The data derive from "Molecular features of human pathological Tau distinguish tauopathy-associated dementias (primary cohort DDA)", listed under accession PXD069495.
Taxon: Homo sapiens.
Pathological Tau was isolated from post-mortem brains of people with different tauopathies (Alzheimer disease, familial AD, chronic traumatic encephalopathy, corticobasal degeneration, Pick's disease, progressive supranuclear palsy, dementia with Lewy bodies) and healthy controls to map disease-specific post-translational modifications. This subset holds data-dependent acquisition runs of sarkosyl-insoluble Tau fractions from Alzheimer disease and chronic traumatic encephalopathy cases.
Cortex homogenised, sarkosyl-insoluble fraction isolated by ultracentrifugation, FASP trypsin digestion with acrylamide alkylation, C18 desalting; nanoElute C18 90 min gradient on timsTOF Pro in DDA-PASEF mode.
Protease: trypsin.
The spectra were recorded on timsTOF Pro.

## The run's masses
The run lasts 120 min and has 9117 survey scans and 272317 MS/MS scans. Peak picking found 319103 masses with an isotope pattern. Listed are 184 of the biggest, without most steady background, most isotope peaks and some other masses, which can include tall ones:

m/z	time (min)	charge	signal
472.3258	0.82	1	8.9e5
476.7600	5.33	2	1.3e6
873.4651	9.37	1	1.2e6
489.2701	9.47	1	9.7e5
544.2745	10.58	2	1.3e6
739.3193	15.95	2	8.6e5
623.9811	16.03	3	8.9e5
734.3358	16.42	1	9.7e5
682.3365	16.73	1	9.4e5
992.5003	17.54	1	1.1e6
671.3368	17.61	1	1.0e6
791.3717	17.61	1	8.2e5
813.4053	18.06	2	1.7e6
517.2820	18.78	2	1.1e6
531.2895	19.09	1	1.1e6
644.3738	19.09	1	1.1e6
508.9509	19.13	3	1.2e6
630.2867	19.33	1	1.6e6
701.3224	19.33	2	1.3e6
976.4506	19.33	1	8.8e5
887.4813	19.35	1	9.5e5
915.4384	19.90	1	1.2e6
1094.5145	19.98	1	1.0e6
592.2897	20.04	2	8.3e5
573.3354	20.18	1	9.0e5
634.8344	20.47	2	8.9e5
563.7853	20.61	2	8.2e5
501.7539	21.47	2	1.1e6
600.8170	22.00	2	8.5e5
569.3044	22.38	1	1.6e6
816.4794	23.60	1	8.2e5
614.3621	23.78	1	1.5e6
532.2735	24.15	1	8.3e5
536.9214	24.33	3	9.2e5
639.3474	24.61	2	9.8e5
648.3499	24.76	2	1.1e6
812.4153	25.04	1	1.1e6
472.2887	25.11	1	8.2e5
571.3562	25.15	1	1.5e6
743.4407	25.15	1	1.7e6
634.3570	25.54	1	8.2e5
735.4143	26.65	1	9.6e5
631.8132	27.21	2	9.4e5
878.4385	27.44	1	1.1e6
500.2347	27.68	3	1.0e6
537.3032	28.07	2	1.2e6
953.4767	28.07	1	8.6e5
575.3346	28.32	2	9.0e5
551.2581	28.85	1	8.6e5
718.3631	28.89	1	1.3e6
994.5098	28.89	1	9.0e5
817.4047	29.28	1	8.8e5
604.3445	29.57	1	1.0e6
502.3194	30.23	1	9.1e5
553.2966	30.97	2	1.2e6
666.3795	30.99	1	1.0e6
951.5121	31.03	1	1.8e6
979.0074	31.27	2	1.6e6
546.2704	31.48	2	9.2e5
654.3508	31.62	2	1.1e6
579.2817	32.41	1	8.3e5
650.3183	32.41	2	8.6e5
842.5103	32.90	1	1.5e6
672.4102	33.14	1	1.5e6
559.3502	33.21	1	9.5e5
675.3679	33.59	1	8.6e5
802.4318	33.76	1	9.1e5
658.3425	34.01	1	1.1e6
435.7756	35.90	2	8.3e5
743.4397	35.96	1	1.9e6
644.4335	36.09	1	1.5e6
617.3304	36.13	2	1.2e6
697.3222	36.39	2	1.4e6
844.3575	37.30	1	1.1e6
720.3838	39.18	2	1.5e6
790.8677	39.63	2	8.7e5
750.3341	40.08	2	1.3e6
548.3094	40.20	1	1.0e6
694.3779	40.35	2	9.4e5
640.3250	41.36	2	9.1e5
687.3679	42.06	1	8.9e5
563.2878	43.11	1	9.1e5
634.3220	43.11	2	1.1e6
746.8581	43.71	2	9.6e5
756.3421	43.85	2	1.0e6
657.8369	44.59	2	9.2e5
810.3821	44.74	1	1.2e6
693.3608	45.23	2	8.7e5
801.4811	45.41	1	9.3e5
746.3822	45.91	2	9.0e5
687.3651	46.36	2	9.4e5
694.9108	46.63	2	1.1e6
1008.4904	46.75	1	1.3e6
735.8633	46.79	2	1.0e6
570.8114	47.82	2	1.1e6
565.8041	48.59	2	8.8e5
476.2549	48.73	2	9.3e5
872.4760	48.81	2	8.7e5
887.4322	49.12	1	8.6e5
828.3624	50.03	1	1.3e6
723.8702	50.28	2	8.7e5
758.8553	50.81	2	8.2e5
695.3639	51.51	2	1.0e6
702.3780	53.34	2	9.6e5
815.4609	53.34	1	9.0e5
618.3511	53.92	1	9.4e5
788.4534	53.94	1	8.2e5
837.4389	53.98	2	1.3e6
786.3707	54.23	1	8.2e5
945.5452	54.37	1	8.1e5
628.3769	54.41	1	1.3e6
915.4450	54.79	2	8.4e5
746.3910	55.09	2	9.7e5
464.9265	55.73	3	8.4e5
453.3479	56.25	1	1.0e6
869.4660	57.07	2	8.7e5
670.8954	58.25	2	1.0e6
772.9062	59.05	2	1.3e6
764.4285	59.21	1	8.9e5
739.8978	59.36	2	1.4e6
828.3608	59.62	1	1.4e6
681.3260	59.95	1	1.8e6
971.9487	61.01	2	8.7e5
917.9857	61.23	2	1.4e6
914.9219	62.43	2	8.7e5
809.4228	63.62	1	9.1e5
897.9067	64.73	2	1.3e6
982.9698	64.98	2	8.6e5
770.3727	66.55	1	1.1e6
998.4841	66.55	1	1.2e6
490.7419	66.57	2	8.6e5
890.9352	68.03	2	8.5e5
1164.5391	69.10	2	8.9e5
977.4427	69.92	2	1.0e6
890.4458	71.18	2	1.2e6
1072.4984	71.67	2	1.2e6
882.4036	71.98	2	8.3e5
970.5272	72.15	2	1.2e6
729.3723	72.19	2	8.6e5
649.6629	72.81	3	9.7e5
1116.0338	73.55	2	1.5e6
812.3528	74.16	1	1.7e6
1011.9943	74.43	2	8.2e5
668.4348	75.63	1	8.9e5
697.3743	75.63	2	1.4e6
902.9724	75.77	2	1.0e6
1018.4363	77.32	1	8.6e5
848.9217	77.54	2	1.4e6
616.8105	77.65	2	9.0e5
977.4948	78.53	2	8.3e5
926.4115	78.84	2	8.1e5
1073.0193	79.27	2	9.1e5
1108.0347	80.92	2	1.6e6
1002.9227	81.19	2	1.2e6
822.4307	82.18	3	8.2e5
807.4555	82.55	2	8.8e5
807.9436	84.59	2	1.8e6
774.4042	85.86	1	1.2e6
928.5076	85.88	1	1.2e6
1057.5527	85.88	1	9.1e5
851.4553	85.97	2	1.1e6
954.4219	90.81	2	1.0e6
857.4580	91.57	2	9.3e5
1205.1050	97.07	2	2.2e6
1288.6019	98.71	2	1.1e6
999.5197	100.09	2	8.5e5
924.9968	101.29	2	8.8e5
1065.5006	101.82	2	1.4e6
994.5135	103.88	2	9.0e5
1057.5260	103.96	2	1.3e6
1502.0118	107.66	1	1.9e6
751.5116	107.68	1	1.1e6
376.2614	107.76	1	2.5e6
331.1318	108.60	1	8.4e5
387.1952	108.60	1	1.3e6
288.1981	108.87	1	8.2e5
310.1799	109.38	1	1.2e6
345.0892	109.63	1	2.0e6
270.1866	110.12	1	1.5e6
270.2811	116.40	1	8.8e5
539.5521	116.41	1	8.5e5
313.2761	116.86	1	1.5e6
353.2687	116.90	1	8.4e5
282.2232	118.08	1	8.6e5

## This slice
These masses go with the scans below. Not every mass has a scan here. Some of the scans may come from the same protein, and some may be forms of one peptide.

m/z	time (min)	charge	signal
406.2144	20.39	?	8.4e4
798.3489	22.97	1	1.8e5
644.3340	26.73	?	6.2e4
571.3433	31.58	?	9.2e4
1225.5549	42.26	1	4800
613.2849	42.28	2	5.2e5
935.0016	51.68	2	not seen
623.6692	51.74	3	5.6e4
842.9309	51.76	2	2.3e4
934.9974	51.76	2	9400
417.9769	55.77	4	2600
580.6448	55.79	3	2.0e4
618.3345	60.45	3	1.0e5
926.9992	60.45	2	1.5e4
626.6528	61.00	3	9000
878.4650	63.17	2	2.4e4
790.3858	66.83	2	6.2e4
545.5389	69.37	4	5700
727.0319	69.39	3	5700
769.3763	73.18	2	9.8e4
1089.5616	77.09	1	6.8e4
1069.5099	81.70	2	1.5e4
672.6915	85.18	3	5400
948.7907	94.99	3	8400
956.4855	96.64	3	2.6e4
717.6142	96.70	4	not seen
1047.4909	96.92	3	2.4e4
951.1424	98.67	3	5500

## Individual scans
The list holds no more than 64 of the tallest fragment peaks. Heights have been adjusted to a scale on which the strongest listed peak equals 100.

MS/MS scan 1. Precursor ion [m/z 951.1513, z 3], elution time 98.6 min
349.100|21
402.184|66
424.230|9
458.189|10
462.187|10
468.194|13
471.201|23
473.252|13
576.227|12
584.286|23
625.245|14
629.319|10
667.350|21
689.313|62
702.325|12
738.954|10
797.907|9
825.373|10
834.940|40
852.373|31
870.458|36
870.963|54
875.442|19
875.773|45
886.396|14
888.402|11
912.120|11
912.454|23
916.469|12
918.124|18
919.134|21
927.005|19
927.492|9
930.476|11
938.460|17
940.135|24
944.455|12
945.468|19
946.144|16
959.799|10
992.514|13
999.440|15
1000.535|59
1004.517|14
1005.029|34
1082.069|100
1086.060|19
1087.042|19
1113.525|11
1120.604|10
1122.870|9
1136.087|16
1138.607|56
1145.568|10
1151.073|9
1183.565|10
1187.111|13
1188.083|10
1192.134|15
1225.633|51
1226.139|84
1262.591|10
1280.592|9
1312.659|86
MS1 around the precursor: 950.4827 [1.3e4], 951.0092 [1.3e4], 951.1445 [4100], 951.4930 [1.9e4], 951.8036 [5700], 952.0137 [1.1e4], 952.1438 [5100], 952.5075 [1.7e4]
Proposed sequence: VQC(+71.04)C(+71.04)LYFIAPSGHGLKPLDIEFMK, 0.99
From: Septin-7 (SEPTIN7, Q16181)
Fragment matches: [(667.350, "y5"), (992.514, "y8"), (1120.604, "y9"), (834.940, "y15 2+"), (870.458, "y16 2+"), (927.005, "y17 2+"), (1000.535, "y18 2+"), (1082.069, "y19 2+"), (1138.607, "y20 2+"), (1225.633, "y21 2+"), (1312.659, "y22 2+"), (875.442, "y22 3+"), (918.124, "y23 3+"), (402.184, "b3"), (576.227, "b4"), (689.313, "b5"), (852.373, "b6"), (999.440, "b7"), (1183.565, "b9"), (930.476, "b16 2+"), (1262.591, "b10-H2O"), (945.468, "parent-NH3 3+"), (349.100, "internal C(+71.04)C(+71.04)"), (462.187, "internal C(+71.04)C(+71.04)L"), (625.245, "internal C(+71.04)C(+71.04)LY"), (870.963, "y16 2+ M+1"), (875.773, "y22 3+ M+1"), (1226.139, "y21 2+ M+1")]

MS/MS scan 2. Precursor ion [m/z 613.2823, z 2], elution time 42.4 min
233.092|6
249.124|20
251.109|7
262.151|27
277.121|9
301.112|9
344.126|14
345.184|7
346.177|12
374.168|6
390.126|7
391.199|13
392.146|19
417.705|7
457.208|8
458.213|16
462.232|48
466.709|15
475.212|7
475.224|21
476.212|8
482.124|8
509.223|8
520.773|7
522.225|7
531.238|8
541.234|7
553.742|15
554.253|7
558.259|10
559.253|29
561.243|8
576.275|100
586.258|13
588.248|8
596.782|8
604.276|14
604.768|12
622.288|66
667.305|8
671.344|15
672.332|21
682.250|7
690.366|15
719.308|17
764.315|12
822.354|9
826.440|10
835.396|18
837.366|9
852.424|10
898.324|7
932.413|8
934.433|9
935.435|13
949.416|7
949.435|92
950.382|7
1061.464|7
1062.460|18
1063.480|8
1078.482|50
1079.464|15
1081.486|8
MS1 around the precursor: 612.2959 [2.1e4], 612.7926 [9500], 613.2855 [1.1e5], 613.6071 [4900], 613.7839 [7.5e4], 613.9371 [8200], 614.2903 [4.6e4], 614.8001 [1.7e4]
Proposed sequence: FED(-18.01)YLNAESR, 0.85 or other, 0.15
From: Septin-7 (SEPTIN7, Q16181)
Fragment matches: [(262.151, "y2"), (391.199, "y3"), (462.232, "y4"), (576.275, "y5"), (345.184, "y6 2+"), (852.424, "y7"), (949.435, "y8"), (475.224, "y8 2+"), (1078.482, "y9"), (277.121, "b2"), (374.168, "y3-NH3"), (558.259, "y5-H2O"), (559.253, "y5-NH3"), (671.344, "y6-H2O"), (672.332, "y6-NH3"), (835.396, "y7-NH3"), (417.705, "y7-H2O 2+"), (932.413, "y8-NH3"), (466.709, "y8-NH3 2+"), (1061.464, "y9-NH3"), (249.124, "a2"), (604.276, "parent-H2O 2+"), (604.768, "parent-NH3 2+")]

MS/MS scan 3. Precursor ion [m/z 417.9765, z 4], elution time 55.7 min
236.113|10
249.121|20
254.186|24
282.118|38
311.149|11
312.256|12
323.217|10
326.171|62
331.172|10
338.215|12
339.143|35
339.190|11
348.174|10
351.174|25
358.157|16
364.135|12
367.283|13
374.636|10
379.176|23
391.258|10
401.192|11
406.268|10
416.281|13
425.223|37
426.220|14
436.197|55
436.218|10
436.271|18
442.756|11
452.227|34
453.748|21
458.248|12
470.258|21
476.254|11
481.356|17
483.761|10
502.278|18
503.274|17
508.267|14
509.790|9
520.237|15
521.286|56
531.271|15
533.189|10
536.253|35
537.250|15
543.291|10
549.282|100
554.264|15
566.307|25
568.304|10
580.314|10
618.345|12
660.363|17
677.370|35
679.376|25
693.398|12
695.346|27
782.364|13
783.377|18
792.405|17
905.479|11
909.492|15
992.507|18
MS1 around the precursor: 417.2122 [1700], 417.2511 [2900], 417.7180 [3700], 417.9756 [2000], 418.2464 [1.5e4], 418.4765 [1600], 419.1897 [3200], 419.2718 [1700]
Proposed sequence: PSGHGLKPLDIEFMK, 0.99
From: Septin-7 (SEPTIN7, Q16181)
Fragment matches: [(425.223, "y3"), (554.264, "y4"), (782.364, "y6"), (992.507, "y8"), (379.176, "b4"), (436.197, "b5"), (549.282, "b6"), (677.370, "b7"), (339.190, "b7 2+"), (508.267, "b14 3+"), (536.253, "y4-H2O"), (531.271, "b6-H2O"), (521.286, "a6"), (282.118, "internal SGH"), (326.171, "internal PLD"), (339.143, "internal SGHG"), (436.271, "internal HGLK")]

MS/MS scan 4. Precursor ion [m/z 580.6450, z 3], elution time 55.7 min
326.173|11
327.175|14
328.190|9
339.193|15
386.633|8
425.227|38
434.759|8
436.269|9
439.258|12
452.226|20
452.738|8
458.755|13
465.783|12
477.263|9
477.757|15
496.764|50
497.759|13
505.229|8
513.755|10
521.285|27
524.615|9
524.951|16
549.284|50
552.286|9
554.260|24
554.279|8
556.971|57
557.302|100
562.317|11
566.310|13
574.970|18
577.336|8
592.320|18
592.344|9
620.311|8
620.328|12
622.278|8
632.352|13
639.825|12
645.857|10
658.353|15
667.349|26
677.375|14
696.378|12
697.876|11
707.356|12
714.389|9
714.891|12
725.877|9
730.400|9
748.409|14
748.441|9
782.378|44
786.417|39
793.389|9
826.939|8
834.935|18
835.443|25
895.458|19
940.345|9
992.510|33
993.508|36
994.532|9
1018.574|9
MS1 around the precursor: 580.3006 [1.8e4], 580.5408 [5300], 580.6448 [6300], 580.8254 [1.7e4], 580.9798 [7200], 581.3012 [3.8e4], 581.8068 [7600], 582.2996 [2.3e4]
Compared with scan 3, the neutral mass is about 71.04 Da heavier. The two peak together, so the shorter may have broken off the longer in the ion source. The peaks in common include scan 3's y3, y4, y6 and y8. Shifted by that mass: scan 3's b6 to 620.311 (b7 here), b7 to 748.409 (b8 here).
Proposed sequence: APSGHGLKPLDIEFMK, 0.99
From: Septin-7 (SEPTIN7, Q16181)
Fragment matches: [(425.227, "y3"), (554.260, "y4"), (667.349, "y5"), (782.378, "y6"), (895.458, "y7"), (992.510, "y8"), (496.764, "y8 2+"), (645.857, "y11 2+"), (714.389, "y12 2+"), (786.417, "y14 2+"), (524.615, "y14 3+"), (834.935, "y15 2+"), (620.311, "b7"), (748.409, "b8"), (658.353, "b13 2+"), (552.286, "y9-NH3 2+"), (730.400, "b8-H2O"), (592.320, "a7"), (574.970, "parent-NH3 3+"), (326.173, "internal PLD"), (436.269, "internal HGLK"), (439.258, "internal PLDI"), (505.229, "internal DIEF"), (524.951, "y14 3+ M+1"), (714.891, "y12 2+ M+1"), (835.443, "y15 2+ M+1"), (993.508, "y8 M+1")]

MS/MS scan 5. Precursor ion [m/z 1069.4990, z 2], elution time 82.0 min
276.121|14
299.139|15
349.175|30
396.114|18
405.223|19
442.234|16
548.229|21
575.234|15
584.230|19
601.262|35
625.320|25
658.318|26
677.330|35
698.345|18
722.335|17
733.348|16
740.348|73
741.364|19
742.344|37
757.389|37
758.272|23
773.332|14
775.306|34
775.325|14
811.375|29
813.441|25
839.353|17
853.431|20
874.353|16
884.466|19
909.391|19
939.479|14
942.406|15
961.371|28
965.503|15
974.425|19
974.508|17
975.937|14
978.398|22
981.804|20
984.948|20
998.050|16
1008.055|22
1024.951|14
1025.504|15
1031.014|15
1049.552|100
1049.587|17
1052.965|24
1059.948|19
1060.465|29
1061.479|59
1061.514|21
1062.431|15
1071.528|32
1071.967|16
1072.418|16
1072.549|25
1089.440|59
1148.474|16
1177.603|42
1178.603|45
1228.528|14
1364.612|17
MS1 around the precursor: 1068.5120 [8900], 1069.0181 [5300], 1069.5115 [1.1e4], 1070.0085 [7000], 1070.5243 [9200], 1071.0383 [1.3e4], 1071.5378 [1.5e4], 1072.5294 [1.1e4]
Proposed sequence: AVDNSNC(+71.04)WQPVIDYIDSK, 0.90
From: Septin-7 (SEPTIN7, Q16181)
Fragment matches: [(349.175, "y3"), (625.320, "y5"), (740.348, "y6"), (853.431, "y7"), (1049.552, "y9"), (1177.603, "y10"), (601.262, "b6"), (775.306, "b7"), (961.371, "b8"), (1089.440, "b9"), (722.335, "y6-H2O"), (975.937, "y16-NH3 2+"), (584.230, "b6-NH3"), (758.272, "b7-NH3"), (1072.418, "b9-NH3"), (1178.603, "y10 M+1")]

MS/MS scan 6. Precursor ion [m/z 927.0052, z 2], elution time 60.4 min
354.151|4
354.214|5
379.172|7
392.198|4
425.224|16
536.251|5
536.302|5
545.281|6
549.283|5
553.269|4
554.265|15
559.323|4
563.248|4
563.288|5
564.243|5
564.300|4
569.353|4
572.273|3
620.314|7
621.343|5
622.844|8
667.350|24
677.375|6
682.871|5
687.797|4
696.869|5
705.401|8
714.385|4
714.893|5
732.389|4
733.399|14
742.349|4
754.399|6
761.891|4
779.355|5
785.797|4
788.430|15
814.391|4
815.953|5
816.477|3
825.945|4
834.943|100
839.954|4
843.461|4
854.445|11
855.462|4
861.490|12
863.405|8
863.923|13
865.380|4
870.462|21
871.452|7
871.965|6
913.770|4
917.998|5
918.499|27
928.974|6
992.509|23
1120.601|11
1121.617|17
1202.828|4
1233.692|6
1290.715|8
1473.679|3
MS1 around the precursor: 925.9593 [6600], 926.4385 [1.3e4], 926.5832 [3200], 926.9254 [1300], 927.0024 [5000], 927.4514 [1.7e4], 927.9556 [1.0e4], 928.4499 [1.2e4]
Compared with scan 4, this peptide measures about 113.08 Da heavier. Shared peaks include scan 4's y3, y4, y5, y8, y12 2+ and y15 2+. Moved by the same mass, divided by the ion's charge: scan 4's b7 to 733.399 (b8 here), b8 to 861.490 (b9 here), b13 2+ to 714.893 (b14 2+ here).
Proposed sequence: IAPSGHGLKPLDIEFMK, 0.99
From: Septin-7 (SEPTIN7, Q16181)
Fragment matches: [(425.224, "y3"), (554.265, "y4"), (667.350, "y5"), (992.509, "y8"), (1120.601, "y9"), (1233.692, "y10"), (1290.715, "y11"), (714.385, "y12 2+"), (834.943, "y15 2+"), (870.462, "y16 2+"), (563.288, "b6"), (620.314, "b7"), (733.399, "b8"), (861.490, "b9"), (714.893, "b14 2+"), (788.430, "b15 2+"), (536.251, "y4-H2O"), (825.945, "y15-H2O 2+"), (545.281, "b6-H2O"), (705.401, "a8"), (917.998, "parent-H2O 2+"), (918.499, "parent-NH3 2+"), (379.172, "internal PSGH")]

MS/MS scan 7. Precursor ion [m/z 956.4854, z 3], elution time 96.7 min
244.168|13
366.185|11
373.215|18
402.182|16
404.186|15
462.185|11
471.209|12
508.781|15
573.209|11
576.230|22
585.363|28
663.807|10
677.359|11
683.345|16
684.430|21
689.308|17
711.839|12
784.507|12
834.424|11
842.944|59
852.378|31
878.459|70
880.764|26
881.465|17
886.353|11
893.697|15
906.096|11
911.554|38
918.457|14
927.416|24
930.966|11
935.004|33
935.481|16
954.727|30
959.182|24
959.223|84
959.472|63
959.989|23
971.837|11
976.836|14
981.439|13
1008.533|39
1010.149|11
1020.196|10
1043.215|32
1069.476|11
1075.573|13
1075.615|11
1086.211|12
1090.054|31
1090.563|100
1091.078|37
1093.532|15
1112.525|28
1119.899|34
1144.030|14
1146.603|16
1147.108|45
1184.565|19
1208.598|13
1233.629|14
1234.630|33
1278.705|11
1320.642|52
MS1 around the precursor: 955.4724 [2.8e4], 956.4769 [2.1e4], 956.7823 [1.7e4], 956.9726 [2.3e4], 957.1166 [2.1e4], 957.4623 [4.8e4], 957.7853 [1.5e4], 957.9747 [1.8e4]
Relative to scan 1, this peptide measures about 16.00 Da heavier. Shared peaks include that scan's b3, b4, b5 and b6. Moved by the same mass, divided by the ion's charge: that scan's y5 to 683.345, y15 2+ to 842.944, y16 2+ to 878.459, y17 2+ to 935.004, y18 2+ to 1008.533.
Proposed sequence: VQC(+71.04)C(+71.04)LYFIAPSGHGLKPLDIEFM(+15.99)K, 0.90
From: Septin-7 (SEPTIN7, Q16181)
Fragment matches: [(683.345, "y5"), (842.944, "y15 2+"), (878.459, "y16 2+"), (935.004, "y17 2+"), (1008.533, "y18 2+"), (1090.054, "y19 2+"), (1146.603, "y20 2+"), (1233.629, "y21 2+"), (1320.642, "y22 2+"), (402.182, "b3"), (576.230, "b4"), (689.308, "b5"), (852.378, "b6"), (1112.525, "b8"), (834.424, "y15-NH3 2+"), (981.439, "b7-H2O"), (462.185, "internal C(+71.04)C(+71.04)L")]

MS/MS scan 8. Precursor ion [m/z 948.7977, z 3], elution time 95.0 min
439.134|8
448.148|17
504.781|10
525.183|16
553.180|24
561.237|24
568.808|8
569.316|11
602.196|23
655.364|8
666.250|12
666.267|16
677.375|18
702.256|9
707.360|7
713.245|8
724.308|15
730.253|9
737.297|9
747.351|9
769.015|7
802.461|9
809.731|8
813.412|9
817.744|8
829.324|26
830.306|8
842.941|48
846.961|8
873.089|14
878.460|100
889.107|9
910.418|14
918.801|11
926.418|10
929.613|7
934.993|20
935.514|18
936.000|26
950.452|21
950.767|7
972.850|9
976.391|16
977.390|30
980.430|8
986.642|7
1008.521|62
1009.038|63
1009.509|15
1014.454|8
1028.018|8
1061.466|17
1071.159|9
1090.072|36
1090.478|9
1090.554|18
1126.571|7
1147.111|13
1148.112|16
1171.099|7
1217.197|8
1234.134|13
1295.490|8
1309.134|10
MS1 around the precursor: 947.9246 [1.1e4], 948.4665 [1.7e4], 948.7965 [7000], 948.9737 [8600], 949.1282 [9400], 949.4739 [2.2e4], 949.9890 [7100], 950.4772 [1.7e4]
Proposed sequence: VQC(+47.98)C(+71.04)LYFIAPSGHGLKPLDIEFM(+15.99)K, 0.35 or other, 0.65
From: Septin-7 (SEPTIN7, Q16181), if the peptide is right
Fragment matches: [(1008.521, "y8"), (568.808, "y9 2+"), (842.941, "y15 2+"), (878.460, "y16 2+"), (934.993, "y17 2+"), (1090.072, "y19 2+"), (1309.134, "y22 2+"), (873.089, "y22 3+"), (553.180, "b4"), (666.267, "b5"), (829.324, "b6"), (976.391, "b7"), (910.418, "b16-NH3 2+"), (525.183, "a4"), (439.134, "internal C(+47.98)C(+71.04)L"), (602.196, "internal C(+47.98)C(+71.04)LY")]

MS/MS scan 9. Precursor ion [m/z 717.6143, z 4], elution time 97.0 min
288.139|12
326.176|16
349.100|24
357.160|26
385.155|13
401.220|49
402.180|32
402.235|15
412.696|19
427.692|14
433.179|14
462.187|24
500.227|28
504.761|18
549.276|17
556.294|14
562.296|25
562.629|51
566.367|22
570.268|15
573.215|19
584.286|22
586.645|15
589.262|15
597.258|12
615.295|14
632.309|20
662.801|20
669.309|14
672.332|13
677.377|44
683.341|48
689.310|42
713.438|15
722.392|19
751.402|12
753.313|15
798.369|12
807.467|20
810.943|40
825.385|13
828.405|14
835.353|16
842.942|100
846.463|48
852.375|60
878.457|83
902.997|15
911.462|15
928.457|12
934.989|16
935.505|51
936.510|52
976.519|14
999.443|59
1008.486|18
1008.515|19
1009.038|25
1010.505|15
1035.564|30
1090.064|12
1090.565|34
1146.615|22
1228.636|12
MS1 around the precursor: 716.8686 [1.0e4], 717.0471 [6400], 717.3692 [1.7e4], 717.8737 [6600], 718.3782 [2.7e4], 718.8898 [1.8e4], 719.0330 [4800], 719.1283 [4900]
Same neutral mass as scan 7, at another charge and at about the same time. The peaks in common include that scan's b5, b6, y5, y15 2+, y16 2+, y17 2+, y19 2+ and y20 2+.
Proposed sequence: VQC(+71.04)C(+71.04)LYFIAPSGHGLKPLDIEFM(+15.99)K, 0.99
From: Septin-7 (SEPTIN7, Q16181)
Fragment matches: [(570.268, "y4"), (683.341, "y5"), (798.369, "y6"), (911.462, "y7"), (1008.515, "y8"), (504.761, "y8 2+"), (722.392, "y12 2+"), (842.942, "y15 2+"), (562.296, "y15 3+"), (878.457, "y16 2+"), (934.989, "y17 2+"), (1090.064, "y19 2+"), (1146.615, "y20 2+"), (402.180, "b3"), (689.310, "b5"), (852.375, "b6"), (999.443, "b7"), (810.943, "y15-CH4SO 2+"), (846.463, "y16-CH4SO 2+"), (902.997, "y17-CH4SO 2+"), (385.155, "b3-NH3"), (835.353, "b6-NH3"), (462.187, "internal C(+71.04)C(+71.04)L"), (549.276, "internal PSGHGL"), (562.629, "y15 3+ M+1")]

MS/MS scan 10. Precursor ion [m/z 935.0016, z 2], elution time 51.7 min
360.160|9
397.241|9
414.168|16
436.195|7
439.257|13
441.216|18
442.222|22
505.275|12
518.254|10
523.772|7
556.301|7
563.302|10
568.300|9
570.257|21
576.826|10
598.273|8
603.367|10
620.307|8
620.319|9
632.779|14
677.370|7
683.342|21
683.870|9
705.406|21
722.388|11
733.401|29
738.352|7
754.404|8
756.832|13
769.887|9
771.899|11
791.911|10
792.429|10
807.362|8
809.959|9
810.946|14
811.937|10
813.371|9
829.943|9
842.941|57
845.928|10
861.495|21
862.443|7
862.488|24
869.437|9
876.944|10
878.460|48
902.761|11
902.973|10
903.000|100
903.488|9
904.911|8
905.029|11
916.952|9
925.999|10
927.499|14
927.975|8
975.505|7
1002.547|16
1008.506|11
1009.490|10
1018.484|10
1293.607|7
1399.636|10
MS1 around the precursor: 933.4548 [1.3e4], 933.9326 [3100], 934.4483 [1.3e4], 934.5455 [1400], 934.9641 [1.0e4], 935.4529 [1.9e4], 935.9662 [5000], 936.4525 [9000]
Relative to scan 6, this peptide measures about 15.99 Da heavier. Shared peaks include that scan's b6, b7, b8 and b9. Moved by the same mass, divided by the ion's charge: scan 6's y3 to 441.216, y4 to 570.257, y5 to 683.342, y8 to 1008.506, y12 2+ to 722.388.
Proposed sequence: IAPSGHGLKPLDIEFM(+15.99)K, 0.99
From: Septin-7 (SEPTIN7, Q16181)
Fragment matches: [(441.216, "y3"), (570.257, "y4"), (683.342, "y5"), (1008.506, "y8"), (722.388, "y12 2+"), (842.941, "y15 2+"), (878.460, "y16 2+"), (563.302, "b6"), (620.319, "b7"), (733.401, "b8"), (861.495, "b9"), (810.946, "y15-CH4SO 2+"), (705.406, "a8"), (903.000, "parent-CH4SO 2+"), (925.999, "parent-H2O 2+"), (436.195, "internal PSGHG"), (439.257, "internal PLDI"), (568.300, "internal PLDIE")]

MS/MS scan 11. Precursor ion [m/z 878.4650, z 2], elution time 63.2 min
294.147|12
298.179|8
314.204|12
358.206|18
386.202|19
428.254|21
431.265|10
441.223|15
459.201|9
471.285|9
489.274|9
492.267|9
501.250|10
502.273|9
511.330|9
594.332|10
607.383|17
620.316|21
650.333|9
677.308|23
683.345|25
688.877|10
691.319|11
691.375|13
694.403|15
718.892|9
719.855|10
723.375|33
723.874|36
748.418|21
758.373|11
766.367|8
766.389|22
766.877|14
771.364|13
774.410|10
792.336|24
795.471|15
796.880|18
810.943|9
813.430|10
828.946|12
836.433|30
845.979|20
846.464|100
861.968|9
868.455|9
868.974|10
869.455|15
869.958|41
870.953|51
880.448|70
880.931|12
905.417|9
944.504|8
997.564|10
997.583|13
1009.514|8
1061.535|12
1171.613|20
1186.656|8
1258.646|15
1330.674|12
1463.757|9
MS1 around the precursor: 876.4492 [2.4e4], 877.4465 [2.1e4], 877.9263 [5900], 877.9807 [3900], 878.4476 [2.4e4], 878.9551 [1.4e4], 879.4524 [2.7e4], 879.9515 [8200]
Proposed sequence: APSGHGLKPLDIEFM(+15.99)K, 0.45 or other, 0.55
From: Septin-7 (SEPTIN7, Q16181), if the peptide is right
Fragment matches: [(294.147, "y2"), (441.223, "y3"), (683.345, "y5"), (620.316, "b7"), (748.418, "b8"), (1186.656, "b12"), (723.375, "b14-NH3 2+"), (796.880, "b15-NH3 2+"), (846.464, "parent-CH4SO 2+"), (869.455, "parent-H2O 2+"), (869.958, "parent-NH3 2+"), (723.874, "b14-NH3 2+ M+1")]

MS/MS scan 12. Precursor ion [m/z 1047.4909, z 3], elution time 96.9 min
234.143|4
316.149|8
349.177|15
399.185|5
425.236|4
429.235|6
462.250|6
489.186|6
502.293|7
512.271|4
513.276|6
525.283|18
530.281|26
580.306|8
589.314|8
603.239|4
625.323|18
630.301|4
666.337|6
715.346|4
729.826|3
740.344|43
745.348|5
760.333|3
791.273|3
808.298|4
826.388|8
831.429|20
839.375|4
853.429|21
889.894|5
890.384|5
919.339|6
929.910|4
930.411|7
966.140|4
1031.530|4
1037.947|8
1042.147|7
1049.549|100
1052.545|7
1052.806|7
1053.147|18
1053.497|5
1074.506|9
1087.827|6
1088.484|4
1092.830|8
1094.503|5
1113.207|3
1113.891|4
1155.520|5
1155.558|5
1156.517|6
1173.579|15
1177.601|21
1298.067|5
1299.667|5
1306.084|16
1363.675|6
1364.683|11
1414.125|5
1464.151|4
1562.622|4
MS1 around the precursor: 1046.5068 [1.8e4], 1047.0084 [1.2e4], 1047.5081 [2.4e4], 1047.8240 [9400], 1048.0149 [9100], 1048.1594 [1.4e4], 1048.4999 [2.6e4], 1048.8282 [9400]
Compared with scan 5, the neutral mass is about 1002.47 Da heavier. Recurring here: that scan's y3, y5, y6, y7, y9 and y10.
Proposed sequence: TIVDTPGFGDAVDNSNC(+71.04)WQPVIDYIDSK, 0.99
From: Septin-7 (SEPTIN7, Q16181)
Fragment matches: [(234.143, "y2"), (349.177, "y3"), (462.250, "y4"), (625.323, "y5"), (740.344, "y6"), (853.429, "y7"), (1049.549, "y9"), (525.283, "y9 2+"), (1177.601, "y10"), (589.314, "y10 2+"), (1363.675, "y11"), (826.388, "y13 2+"), (1155.520, "y20 2+"), (1306.084, "y23 2+"), (1414.125, "y25 2+"), (429.235, "b4"), (530.281, "b5"), (831.429, "b8"), (1074.506, "b11"), (1173.579, "b12"), (1031.530, "y9-H2O"), (580.306, "y10-H2O 2+"), (512.271, "b5-H2O"), (666.337, "b7-H2O"), (1155.558, "b12-H2O"), (316.149, "internal VDT"), (425.236, "internal PVID")]

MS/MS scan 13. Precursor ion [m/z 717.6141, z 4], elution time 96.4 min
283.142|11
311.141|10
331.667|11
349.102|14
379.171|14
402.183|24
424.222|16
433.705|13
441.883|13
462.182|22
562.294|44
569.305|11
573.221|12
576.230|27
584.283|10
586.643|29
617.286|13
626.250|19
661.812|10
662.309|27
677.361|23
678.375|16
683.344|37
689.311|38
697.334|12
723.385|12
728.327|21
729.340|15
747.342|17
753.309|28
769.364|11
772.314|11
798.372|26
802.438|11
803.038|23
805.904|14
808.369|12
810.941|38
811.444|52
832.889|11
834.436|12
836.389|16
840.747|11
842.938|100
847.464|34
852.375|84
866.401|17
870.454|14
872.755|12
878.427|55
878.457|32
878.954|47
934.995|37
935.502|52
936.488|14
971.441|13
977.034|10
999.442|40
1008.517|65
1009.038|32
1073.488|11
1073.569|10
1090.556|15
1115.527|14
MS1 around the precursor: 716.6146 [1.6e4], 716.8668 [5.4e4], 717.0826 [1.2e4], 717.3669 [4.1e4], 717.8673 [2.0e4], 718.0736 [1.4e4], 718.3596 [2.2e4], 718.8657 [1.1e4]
Same precursor as scan 9. Shared peaks include scan 9's b7, y5, y6, y8, y15 2+, y15 3+, y16 2+ and y17 2+.
Proposed sequence: VQC(+71.04)C(+71.04)LYFIAPSGHGLKPLDIEFM(+15.99)K, 0.90
From: Septin-7 (SEPTIN7, Q16181)
Fragment matches: [(683.344, "y5"), (798.372, "y6"), (1008.517, "y8"), (842.938, "y15 2+"), (562.294, "y15 3+"), (878.457, "y16 2+"), (934.995, "y17 2+"), (402.183, "b3"), (576.230, "b4"), (689.311, "b5"), (852.375, "b6"), (999.442, "b7"), (810.941, "y15-CH4SO 2+"), (834.436, "y15-NH3 2+"), (379.171, "internal PSGH"), (424.222, "internal LYF"), (462.182, "internal C(+71.04)C(+71.04)L"), (811.444, "y15-CH4SO 2+ M+1"), (878.954, "y16 2+ M+1"), (935.502, "y17 2+ M+1")]

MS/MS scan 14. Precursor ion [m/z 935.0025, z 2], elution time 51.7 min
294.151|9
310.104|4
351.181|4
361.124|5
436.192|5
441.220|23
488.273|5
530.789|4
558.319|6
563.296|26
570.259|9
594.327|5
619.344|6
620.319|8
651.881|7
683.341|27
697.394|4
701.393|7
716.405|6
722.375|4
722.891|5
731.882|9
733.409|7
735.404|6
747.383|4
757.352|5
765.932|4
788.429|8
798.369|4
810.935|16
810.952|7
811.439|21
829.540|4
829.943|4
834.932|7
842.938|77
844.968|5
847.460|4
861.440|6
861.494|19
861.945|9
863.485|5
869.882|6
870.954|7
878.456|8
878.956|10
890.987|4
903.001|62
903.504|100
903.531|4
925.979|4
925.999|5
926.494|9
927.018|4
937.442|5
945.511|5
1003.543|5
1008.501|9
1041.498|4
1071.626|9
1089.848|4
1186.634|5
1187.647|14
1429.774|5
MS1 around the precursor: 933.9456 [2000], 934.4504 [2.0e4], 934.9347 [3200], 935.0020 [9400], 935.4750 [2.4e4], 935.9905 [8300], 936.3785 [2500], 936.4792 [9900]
The same precursor as scan 10 and at about the same time. The peaks in common include that scan's b9, y3, y4, y5, y8, y12 2+, y15 2+ and y16 2+.
Proposed sequence: IAPSGHGLKPLDIEFM(+15.99)K, 0.99
From: Septin-7 (SEPTIN7, Q16181)
Fragment matches: [(294.151, "y2"), (441.220, "y3"), (570.259, "y4"), (683.341, "y5"), (798.369, "y6"), (1008.501, "y8"), (722.375, "y12 2+"), (842.938, "y15 2+"), (878.456, "y16 2+"), (563.296, "b6"), (620.319, "b7"), (733.409, "b8"), (861.494, "b9"), (1071.626, "b11"), (1186.634, "b12"), (788.429, "b15 2+"), (861.945, "b16 2+"), (619.344, "y5-CH4SO"), (847.460, "y7-CH4SO"), (810.935, "y15-CH4SO 2+"), (903.001, "parent-CH4SO 2+"), (925.999, "parent-H2O 2+"), (926.494, "parent-NH3 2+"), (436.192, "internal PSGHG"), (811.439, "y15-CH4SO 2+ M+1"), (878.956, "y16 2+ M+1"), (903.504, "parent-CH4SO 2+ M+1")]

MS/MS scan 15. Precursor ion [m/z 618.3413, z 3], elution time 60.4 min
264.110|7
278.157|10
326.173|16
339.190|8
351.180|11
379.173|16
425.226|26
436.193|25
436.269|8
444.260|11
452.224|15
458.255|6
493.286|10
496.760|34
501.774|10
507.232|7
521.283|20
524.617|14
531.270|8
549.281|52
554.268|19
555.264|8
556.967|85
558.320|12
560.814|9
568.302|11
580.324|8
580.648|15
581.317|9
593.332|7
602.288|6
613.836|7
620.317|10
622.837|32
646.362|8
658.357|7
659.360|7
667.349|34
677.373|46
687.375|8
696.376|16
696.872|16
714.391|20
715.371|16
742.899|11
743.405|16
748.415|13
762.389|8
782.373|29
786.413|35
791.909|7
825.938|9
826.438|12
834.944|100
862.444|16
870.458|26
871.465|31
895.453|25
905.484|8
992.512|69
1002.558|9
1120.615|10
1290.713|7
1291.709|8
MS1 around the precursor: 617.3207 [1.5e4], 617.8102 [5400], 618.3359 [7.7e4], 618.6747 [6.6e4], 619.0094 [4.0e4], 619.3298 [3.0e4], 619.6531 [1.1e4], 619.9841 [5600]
Same neutral mass as scan 6, at another charge and at about the same time. Recurring here: scan 6's y4, y5, y8, y9, y11, y12 2+, y15 2+ and y16 2+.
Proposed sequence: IAPSGHGLKPLDIEFMK, 0.99
From: Septin-7 (SEPTIN7, Q16181)
Fragment matches: [(278.157, "y2"), (425.226, "y3"), (554.268, "y4"), (667.349, "y5"), (782.373, "y6"), (895.453, "y7"), (992.512, "y8"), (496.760, "y8 2+"), (1120.615, "y9"), (560.814, "y9 2+"), (1290.713, "y11"), (714.391, "y12 2+"), (742.899, "y13 2+"), (786.413, "y14 2+"), (524.617, "y14 3+"), (834.944, "y15 2+"), (556.967, "y15 3+"), (870.458, "y16 2+"), (580.648, "y16 3+"), (620.317, "b7"), (825.938, "y15-H2O 2+"), (826.438, "y15-NH3 2+"), (326.173, "internal PLD"), (379.173, "internal PSGH"), (436.193, "internal PSGHG"), (436.269, "internal HGLK"), (549.281, "internal PSGHGL"), (568.302, "internal PLDIE"), (715.371, "internal PLDIEF"), (743.405, "y13 2+ M+1"), (1291.709, "y11 M+1")]

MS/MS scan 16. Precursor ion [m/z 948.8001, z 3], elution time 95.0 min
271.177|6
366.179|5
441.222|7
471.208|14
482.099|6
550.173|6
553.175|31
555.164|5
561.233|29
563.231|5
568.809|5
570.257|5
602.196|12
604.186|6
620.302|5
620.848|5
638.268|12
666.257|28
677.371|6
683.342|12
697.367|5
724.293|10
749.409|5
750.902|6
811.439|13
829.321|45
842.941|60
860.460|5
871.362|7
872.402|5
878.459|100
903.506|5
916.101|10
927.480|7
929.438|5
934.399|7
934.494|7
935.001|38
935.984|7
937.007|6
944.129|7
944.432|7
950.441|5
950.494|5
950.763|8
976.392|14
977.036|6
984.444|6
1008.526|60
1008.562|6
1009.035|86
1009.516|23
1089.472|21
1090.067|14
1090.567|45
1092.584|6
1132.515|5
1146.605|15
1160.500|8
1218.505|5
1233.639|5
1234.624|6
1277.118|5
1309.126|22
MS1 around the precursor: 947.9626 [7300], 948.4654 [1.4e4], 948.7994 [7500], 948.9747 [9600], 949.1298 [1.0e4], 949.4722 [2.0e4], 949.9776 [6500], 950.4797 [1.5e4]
Relative to scan 13, this peptide measures about 23.05 Da lighter. Recurring here: that scan's y5, y15 2+, y16 2+ and y17 2+. Moved by the same mass: scan 13's b4 to 553.175, b5 to 666.257, b6 to 829.321, b7 to 976.392.
Proposed sequence: VQC(+47.98)C(+71.04)LYFIAPSGHGLKPLDIEFM(+15.99)K, 0.90
From: Septin-7 (SEPTIN7, Q16181)
Fragment matches: [(441.222, "y3"), (570.257, "y4"), (683.342, "y5"), (568.809, "y9 2+"), (750.902, "y13 2+"), (842.941, "y15 2+"), (878.459, "y16 2+"), (935.001, "y17 2+"), (1090.067, "y19 2+"), (1146.605, "y20 2+"), (1233.639, "y21 2+"), (1309.126, "y22 2+"), (553.175, "b4"), (666.257, "b5"), (829.321, "b6"), (976.392, "b7"), (1089.472, "b8"), (1160.500, "b9"), (638.268, "a5"), (1132.515, "a9"), (602.196, "internal C(+47.98)C(+71.04)LY")]

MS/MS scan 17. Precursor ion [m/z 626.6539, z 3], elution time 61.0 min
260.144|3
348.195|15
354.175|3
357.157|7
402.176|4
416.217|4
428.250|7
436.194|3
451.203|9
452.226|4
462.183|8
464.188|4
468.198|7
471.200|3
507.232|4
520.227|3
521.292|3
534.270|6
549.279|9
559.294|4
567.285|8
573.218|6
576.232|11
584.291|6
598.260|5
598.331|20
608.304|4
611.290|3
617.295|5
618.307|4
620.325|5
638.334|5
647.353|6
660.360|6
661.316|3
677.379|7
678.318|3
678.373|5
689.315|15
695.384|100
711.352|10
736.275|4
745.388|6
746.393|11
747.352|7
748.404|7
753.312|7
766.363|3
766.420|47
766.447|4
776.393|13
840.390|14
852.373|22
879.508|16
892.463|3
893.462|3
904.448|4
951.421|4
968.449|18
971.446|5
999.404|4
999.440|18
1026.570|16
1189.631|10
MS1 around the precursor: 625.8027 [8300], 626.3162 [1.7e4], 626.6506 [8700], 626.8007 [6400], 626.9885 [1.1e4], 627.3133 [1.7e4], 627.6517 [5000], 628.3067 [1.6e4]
Relative to scan 1, this peptide measures about 973.49 Da lighter. Recurring here: that scan's b3, b4, b5, b6 and b7. Shifted by that mass, divided by the ion's charge: scan 1's y15 2+ to 348.195 (y7 2+ here).
Proposed sequence: VQC(+71.04)C(+71.04)LYFIAPSGHGLK, 0.99
From: Septin-7 (SEPTIN7, Q16181)
Fragment matches: [(598.331, "y6"), (695.384, "y7"), (348.195, "y7 2+"), (766.420, "y8"), (879.508, "y9"), (1026.570, "y10"), (1189.631, "y11"), (402.176, "b3"), (576.232, "b4"), (689.315, "b5"), (852.373, "b6"), (999.440, "b7"), (677.379, "y7-H2O"), (748.404, "y8-H2O"), (661.316, "a5"), (971.446, "a7"), (436.194, "internal PSGHG"), (451.203, "internal C(+71.04)LY"), (462.183, "internal C(+71.04)C(+71.04)L"), (549.279, "internal PSGHGL")]

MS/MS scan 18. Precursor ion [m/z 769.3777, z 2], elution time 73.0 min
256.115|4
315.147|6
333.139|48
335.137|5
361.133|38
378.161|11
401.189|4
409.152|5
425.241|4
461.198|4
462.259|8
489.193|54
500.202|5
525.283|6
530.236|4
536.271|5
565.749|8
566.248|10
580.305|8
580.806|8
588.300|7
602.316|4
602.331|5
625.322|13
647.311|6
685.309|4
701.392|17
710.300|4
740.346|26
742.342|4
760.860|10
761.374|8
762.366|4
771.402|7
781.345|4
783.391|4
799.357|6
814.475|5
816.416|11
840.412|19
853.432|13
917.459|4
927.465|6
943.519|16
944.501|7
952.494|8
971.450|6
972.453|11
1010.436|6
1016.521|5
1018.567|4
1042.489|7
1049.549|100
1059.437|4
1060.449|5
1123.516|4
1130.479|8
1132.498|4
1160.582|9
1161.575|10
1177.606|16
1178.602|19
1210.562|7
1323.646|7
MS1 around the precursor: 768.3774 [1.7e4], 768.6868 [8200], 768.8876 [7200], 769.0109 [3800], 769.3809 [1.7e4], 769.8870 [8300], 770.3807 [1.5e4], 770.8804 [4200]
Against scan 5, this peptide measures about 600.24 Da lighter. Shared peaks include scan 5's y5, y6, y7, y9 and y10. Moved by the same mass: that scan's b8 to 361.133 (b2 here), b9 to 489.193 (b3 here).
Proposed sequence: C(+71.04)WQPVIDYIDSK, 0.99
From: Septin-7 (SEPTIN7, Q16181)
Fragment matches: [(462.259, "y4"), (625.322, "y5"), (740.346, "y6"), (853.432, "y7"), (952.494, "y8"), (1049.549, "y9"), (525.283, "y9 2+"), (1177.606, "y10"), (361.133, "b2"), (489.193, "b3"), (685.309, "b5"), (1160.582, "y10-NH3"), (580.305, "y10-H2O 2+"), (580.806, "y10-NH3 2+"), (333.139, "a2"), (461.198, "a3"), (760.860, "parent-NH3 2+"), (315.147, "internal WQ"), (425.241, "internal PVID"), (588.300, "internal PVIDY"), (701.392, "internal PVIDYI"), (1161.575, "y10-NH3 M+1"), (1178.602, "y10 M+1")]

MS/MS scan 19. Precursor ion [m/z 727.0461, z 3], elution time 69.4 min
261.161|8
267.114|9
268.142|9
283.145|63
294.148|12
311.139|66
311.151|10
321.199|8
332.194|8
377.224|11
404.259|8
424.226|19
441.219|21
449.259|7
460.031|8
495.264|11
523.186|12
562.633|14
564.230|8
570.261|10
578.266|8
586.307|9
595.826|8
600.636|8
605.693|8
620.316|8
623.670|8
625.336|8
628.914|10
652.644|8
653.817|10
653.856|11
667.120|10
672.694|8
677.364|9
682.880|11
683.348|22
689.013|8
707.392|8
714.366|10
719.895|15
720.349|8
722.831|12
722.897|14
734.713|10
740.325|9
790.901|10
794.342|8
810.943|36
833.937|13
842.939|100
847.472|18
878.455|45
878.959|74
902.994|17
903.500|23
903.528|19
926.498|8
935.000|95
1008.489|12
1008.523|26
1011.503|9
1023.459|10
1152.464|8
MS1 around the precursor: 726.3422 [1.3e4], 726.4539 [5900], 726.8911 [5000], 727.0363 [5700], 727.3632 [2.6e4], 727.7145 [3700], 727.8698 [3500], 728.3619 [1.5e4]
Relative to scan 14, this peptide measures about 310.13 Da heavier. Shared peaks include that scan's y2, y3, y4, y5, y8, y15 2+ and y16 2+.
Proposed sequence: YFIAPSGHGLKPLDIEFM(+15.99)K, 0.99
From: Septin-7 (SEPTIN7, Q16181)
Fragment matches: [(294.148, "y2"), (441.219, "y3"), (570.261, "y4"), (683.348, "y5"), (1008.523, "y8"), (625.336, "y10 2+"), (653.856, "y11 2+"), (842.939, "y15 2+"), (878.455, "y16 2+"), (935.000, "y17 2+"), (623.670, "y17 3+"), (672.694, "y18 3+"), (311.139, "b2"), (424.226, "b3"), (495.264, "b4"), (586.307, "b11 2+"), (810.943, "y15-CH4SO 2+"), (833.937, "y15-H2O 2+"), (926.498, "y17-NH3 2+"), (682.880, "b13-NH3 2+"), (1008.489, "b18-NH3 2+"), (283.145, "a2"), (261.161, "internal FI"), (332.194, "internal FIA"), (878.959, "y16 2+ M+1")]

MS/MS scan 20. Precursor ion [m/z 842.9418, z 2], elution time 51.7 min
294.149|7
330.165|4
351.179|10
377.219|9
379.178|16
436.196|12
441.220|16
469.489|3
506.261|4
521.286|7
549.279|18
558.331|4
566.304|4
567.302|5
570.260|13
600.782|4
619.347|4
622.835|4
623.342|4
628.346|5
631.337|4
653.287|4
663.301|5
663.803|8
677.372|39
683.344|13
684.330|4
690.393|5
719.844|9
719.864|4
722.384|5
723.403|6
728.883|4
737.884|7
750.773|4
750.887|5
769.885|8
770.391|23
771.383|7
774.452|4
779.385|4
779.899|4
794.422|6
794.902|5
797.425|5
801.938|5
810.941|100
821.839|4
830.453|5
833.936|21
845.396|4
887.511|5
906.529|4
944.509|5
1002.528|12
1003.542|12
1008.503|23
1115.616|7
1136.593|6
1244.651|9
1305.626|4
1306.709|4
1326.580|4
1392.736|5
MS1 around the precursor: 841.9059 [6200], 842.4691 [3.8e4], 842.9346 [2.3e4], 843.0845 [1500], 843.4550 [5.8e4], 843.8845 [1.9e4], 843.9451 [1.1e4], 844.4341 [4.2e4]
Compared with scan 3, the neutral mass is about 15.99 Da heavier. Shared peaks include scan 3's b4, b5, b6 and b7. Shifted by that mass: that scan's y3 to 441.220, y4 to 570.260, y8 to 1008.503.
Proposed sequence: PSGHGLKPLDIEFM(+15.99)K, 0.99
From: Septin-7 (SEPTIN7, Q16181)
Fragment matches: [(294.149, "y2"), (441.220, "y3"), (570.260, "y4"), (683.344, "y5"), (1008.503, "y8"), (1136.593, "y9"), (1306.709, "y11"), (722.384, "y12 2+"), (750.887, "y13 2+"), (794.422, "y14 2+"), (379.178, "b4"), (436.196, "b5"), (549.279, "b6"), (677.372, "b7"), (887.511, "b9"), (1002.528, "b10"), (1115.616, "b11"), (1244.651, "b12"), (622.835, "b12 2+"), (769.885, "b14 2+"), (377.219, "y3-CH4SO"), (506.261, "y4-CH4SO"), (619.347, "y5-CH4SO"), (944.509, "y8-CH4SO"), (351.179, "a4"), (521.286, "a6"), (810.941, "parent-CH4SO 2+"), (833.936, "parent-H2O 2+"), (623.342, "b12 2+ M+1")]

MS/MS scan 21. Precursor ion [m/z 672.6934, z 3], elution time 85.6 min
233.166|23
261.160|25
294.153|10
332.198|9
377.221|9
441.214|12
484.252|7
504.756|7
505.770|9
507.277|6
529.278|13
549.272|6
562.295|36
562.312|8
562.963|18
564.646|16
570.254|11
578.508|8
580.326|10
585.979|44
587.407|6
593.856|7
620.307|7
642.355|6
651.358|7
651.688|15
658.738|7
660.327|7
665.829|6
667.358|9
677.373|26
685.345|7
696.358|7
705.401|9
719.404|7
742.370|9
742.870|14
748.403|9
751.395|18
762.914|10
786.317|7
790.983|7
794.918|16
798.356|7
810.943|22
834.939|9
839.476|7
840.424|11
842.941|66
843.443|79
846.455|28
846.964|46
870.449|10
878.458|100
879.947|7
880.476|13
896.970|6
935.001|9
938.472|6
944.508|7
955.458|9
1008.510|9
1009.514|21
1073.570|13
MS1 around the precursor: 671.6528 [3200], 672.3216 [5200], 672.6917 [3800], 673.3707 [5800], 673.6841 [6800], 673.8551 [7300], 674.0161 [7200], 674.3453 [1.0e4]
Against scan 14, this peptide measures about 147.07 Da heavier. Shared peaks include scan 14's y2, y3, y4, y6, y8, y15 2+ and y16 2+. Shifted by that mass: scan 14's b8 to 880.476 (b9 here).
Proposed sequence: FIAPSGHGLKPLDIEFM(+15.99)K, 0.98
From: Septin-7 (SEPTIN7, Q16181)
Fragment matches: [(294.153, "y2"), (441.214, "y3"), (570.254, "y4"), (798.356, "y6"), (1008.510, "y8"), (504.756, "y8 2+"), (842.941, "y15 2+"), (562.295, "y15 3+"), (878.458, "y16 2+"), (585.979, "y16 3+"), (935.001, "y17 2+"), (261.160, "b2"), (332.198, "b3"), (880.476, "b9"), (667.358, "b13 2+"), (377.221, "y3-CH4SO"), (944.508, "y8-CH4SO"), (810.943, "y15-CH4SO 2+"), (846.455, "y16-CH4SO 2+"), (233.166, "a2"), (651.358, "parent-CH4SO 3+"), (651.688, "parent-CH4SO 3+ M+1"), (843.443, "y15 2+ M+1"), (846.964, "y16-CH4SO 2+ M+1")]

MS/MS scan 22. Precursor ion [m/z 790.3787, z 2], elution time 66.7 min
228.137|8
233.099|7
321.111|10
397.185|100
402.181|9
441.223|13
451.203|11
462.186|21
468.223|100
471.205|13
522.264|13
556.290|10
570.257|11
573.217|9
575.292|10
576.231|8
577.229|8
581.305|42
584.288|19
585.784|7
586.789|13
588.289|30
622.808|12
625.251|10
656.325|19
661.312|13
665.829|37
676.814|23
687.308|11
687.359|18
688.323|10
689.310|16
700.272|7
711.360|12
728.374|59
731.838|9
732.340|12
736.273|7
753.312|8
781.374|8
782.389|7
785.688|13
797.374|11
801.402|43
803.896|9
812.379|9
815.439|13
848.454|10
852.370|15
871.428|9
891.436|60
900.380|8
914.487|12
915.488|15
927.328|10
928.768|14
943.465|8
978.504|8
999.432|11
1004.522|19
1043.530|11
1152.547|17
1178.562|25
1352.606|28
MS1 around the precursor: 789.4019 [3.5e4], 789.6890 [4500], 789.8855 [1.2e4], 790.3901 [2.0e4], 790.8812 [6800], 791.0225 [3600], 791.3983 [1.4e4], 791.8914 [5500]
Against scan 17, the neutral mass is about 298.20 Da lighter. The peaks in common include scan 17's b3, b4, b5, b6 and b7. Moved by the same mass: scan 17's y7 to 397.185 (y4 here), y8 to 468.223 (y5 here), y9 to 581.305 (y6 here), y10 to 728.374 (y7 here), y11 to 891.436 (y8 here).
Proposed sequence: VQC(+71.04)C(+71.04)LYFIAPSGH, 0.99
From: Septin-7 (SEPTIN7, Q16181)
Fragment matches: [(397.185, "y4"), (468.223, "y5"), (581.305, "y6"), (728.374, "y7"), (891.436, "y8"), (1004.522, "y9"), (1178.562, "y10"), (1352.606, "y11"), (676.814, "y11 2+"), (228.137, "b2"), (402.181, "b3"), (576.231, "b4"), (689.310, "b5"), (852.370, "b6"), (999.432, "b7"), (731.838, "y12-H2O 2+"), (732.340, "y12-NH3 2+"), (661.312, "a5"), (781.374, "parent-H2O 2+"), (451.203, "internal C(+71.04)LY"), (462.186, "internal C(+71.04)C(+71.04)L"), (625.251, "internal C(+71.04)C(+71.04)LY")]

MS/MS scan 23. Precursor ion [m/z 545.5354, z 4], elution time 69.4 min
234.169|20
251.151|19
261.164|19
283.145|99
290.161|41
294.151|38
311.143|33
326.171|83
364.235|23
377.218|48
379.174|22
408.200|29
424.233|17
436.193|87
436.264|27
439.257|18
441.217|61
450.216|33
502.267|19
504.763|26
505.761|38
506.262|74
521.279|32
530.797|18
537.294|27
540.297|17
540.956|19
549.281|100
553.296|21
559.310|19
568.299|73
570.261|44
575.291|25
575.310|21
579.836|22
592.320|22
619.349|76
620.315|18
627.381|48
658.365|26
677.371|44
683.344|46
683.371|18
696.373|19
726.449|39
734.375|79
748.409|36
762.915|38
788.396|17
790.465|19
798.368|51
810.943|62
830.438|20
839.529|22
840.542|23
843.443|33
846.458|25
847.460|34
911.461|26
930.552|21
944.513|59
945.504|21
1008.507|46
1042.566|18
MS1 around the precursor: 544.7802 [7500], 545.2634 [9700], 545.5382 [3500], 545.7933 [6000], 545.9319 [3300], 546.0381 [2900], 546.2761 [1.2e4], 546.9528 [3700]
Same neutral mass as scan 19, at another charge and at about the same time. Recurring here: scan 19's b2, y2, y3, y4, y5 and y8.
Proposed sequence: YFIAPSGHGLKPLDIEFM(+15.99)K, 0.99
From: Septin-7 (SEPTIN7, Q16181)
Fragment matches: [(294.151, "y2"), (441.217, "y3"), (570.261, "y4"), (683.344, "y5"), (798.368, "y6"), (911.461, "y7"), (1008.507, "y8"), (504.763, "y8 2+"), (311.143, "b2"), (592.320, "b5"), (537.294, "b15 3+"), (377.218, "y3-CH4SO"), (506.262, "y4-CH4SO"), (619.349, "y5-CH4SO"), (734.375, "y6-CH4SO"), (847.460, "y7-CH4SO"), (944.513, "y8-CH4SO"), (283.145, "a2"), (326.171, "internal PLD"), (379.174, "internal PSGH"), (436.193, "internal PSGHG"), (439.257, "internal PLDI"), (549.281, "internal PSGHGL"), (568.299, "internal PLDIE")]

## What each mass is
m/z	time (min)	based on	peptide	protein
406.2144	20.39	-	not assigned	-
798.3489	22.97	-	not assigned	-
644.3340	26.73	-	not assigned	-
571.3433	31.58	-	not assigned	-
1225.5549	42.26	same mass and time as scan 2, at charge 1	FED(-18.01)YLNAESR	SEPTIN7
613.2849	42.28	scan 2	FED(-18.01)YLNAESR	SEPTIN7
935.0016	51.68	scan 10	IAPSGHGLKPLDIEFM(+15.99)K	SEPTIN7
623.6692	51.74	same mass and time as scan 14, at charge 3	IAPSGHGLKPLDIEFM(+15.99)K	SEPTIN7
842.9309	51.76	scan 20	PSGHGLKPLDIEFM(+15.99)K	SEPTIN7
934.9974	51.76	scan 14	IAPSGHGLKPLDIEFM(+15.99)K	SEPTIN7
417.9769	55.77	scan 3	PSGHGLKPLDIEFMK	SEPTIN7
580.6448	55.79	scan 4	APSGHGLKPLDIEFMK	SEPTIN7
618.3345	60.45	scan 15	IAPSGHGLKPLDIEFMK	SEPTIN7
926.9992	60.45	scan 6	IAPSGHGLKPLDIEFMK	SEPTIN7
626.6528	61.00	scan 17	VQC(+71.04)C(+71.04)LYFIAPSGHGLK	SEPTIN7
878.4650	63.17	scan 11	APSGHGLKPLDIEFM(+15.99)K (only a guess)	SEPTIN7, if the peptide is right
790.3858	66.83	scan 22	VQC(+71.04)C(+71.04)LYFIAPSGH	SEPTIN7
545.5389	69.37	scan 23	YFIAPSGHGLKPLDIEFM(+15.99)K	SEPTIN7
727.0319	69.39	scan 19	YFIAPSGHGLKPLDIEFM(+15.99)K	SEPTIN7
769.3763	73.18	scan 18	C(+71.04)WQPVIDYIDSK	SEPTIN7
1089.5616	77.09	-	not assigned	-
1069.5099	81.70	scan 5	AVDNSNC(+71.04)WQPVIDYIDSK	SEPTIN7
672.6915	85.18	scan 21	FIAPSGHGLKPLDIEFM(+15.99)K	SEPTIN7
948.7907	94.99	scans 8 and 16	VQC(+47.98)C(+71.04)LYFIAPSGHGLKPLDIEFM(+15.99)K	SEPTIN7
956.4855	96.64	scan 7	VQC(+71.04)C(+71.04)LYFIAPSGHGLKPLDIEFM(+15.99)K	SEPTIN7
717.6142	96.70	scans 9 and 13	VQC(+71.04)C(+71.04)LYFIAPSGHGLKPLDIEFM(+15.99)K	SEPTIN7
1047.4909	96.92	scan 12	TIVDTPGFGDAVDNSNC(+71.04)WQPVIDYIDSK	SEPTIN7
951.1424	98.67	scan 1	VQC(+71.04)C(+71.04)LYFIAPSGHGLKPLDIEFMK	SEPTIN7

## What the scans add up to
- Scans 1, 2, 3, 4, 5, 6, 7, 9, 10, 12, 13, 14, 15, 16, 17, 18, 19, 20, 21, 22 and 23: 12 peptides of Septin-7 (SEPTIN7, Q16181). These scans cover residues 110-147 and 158-181 of its 437 residues. Scans 8 and 11 may belong here too.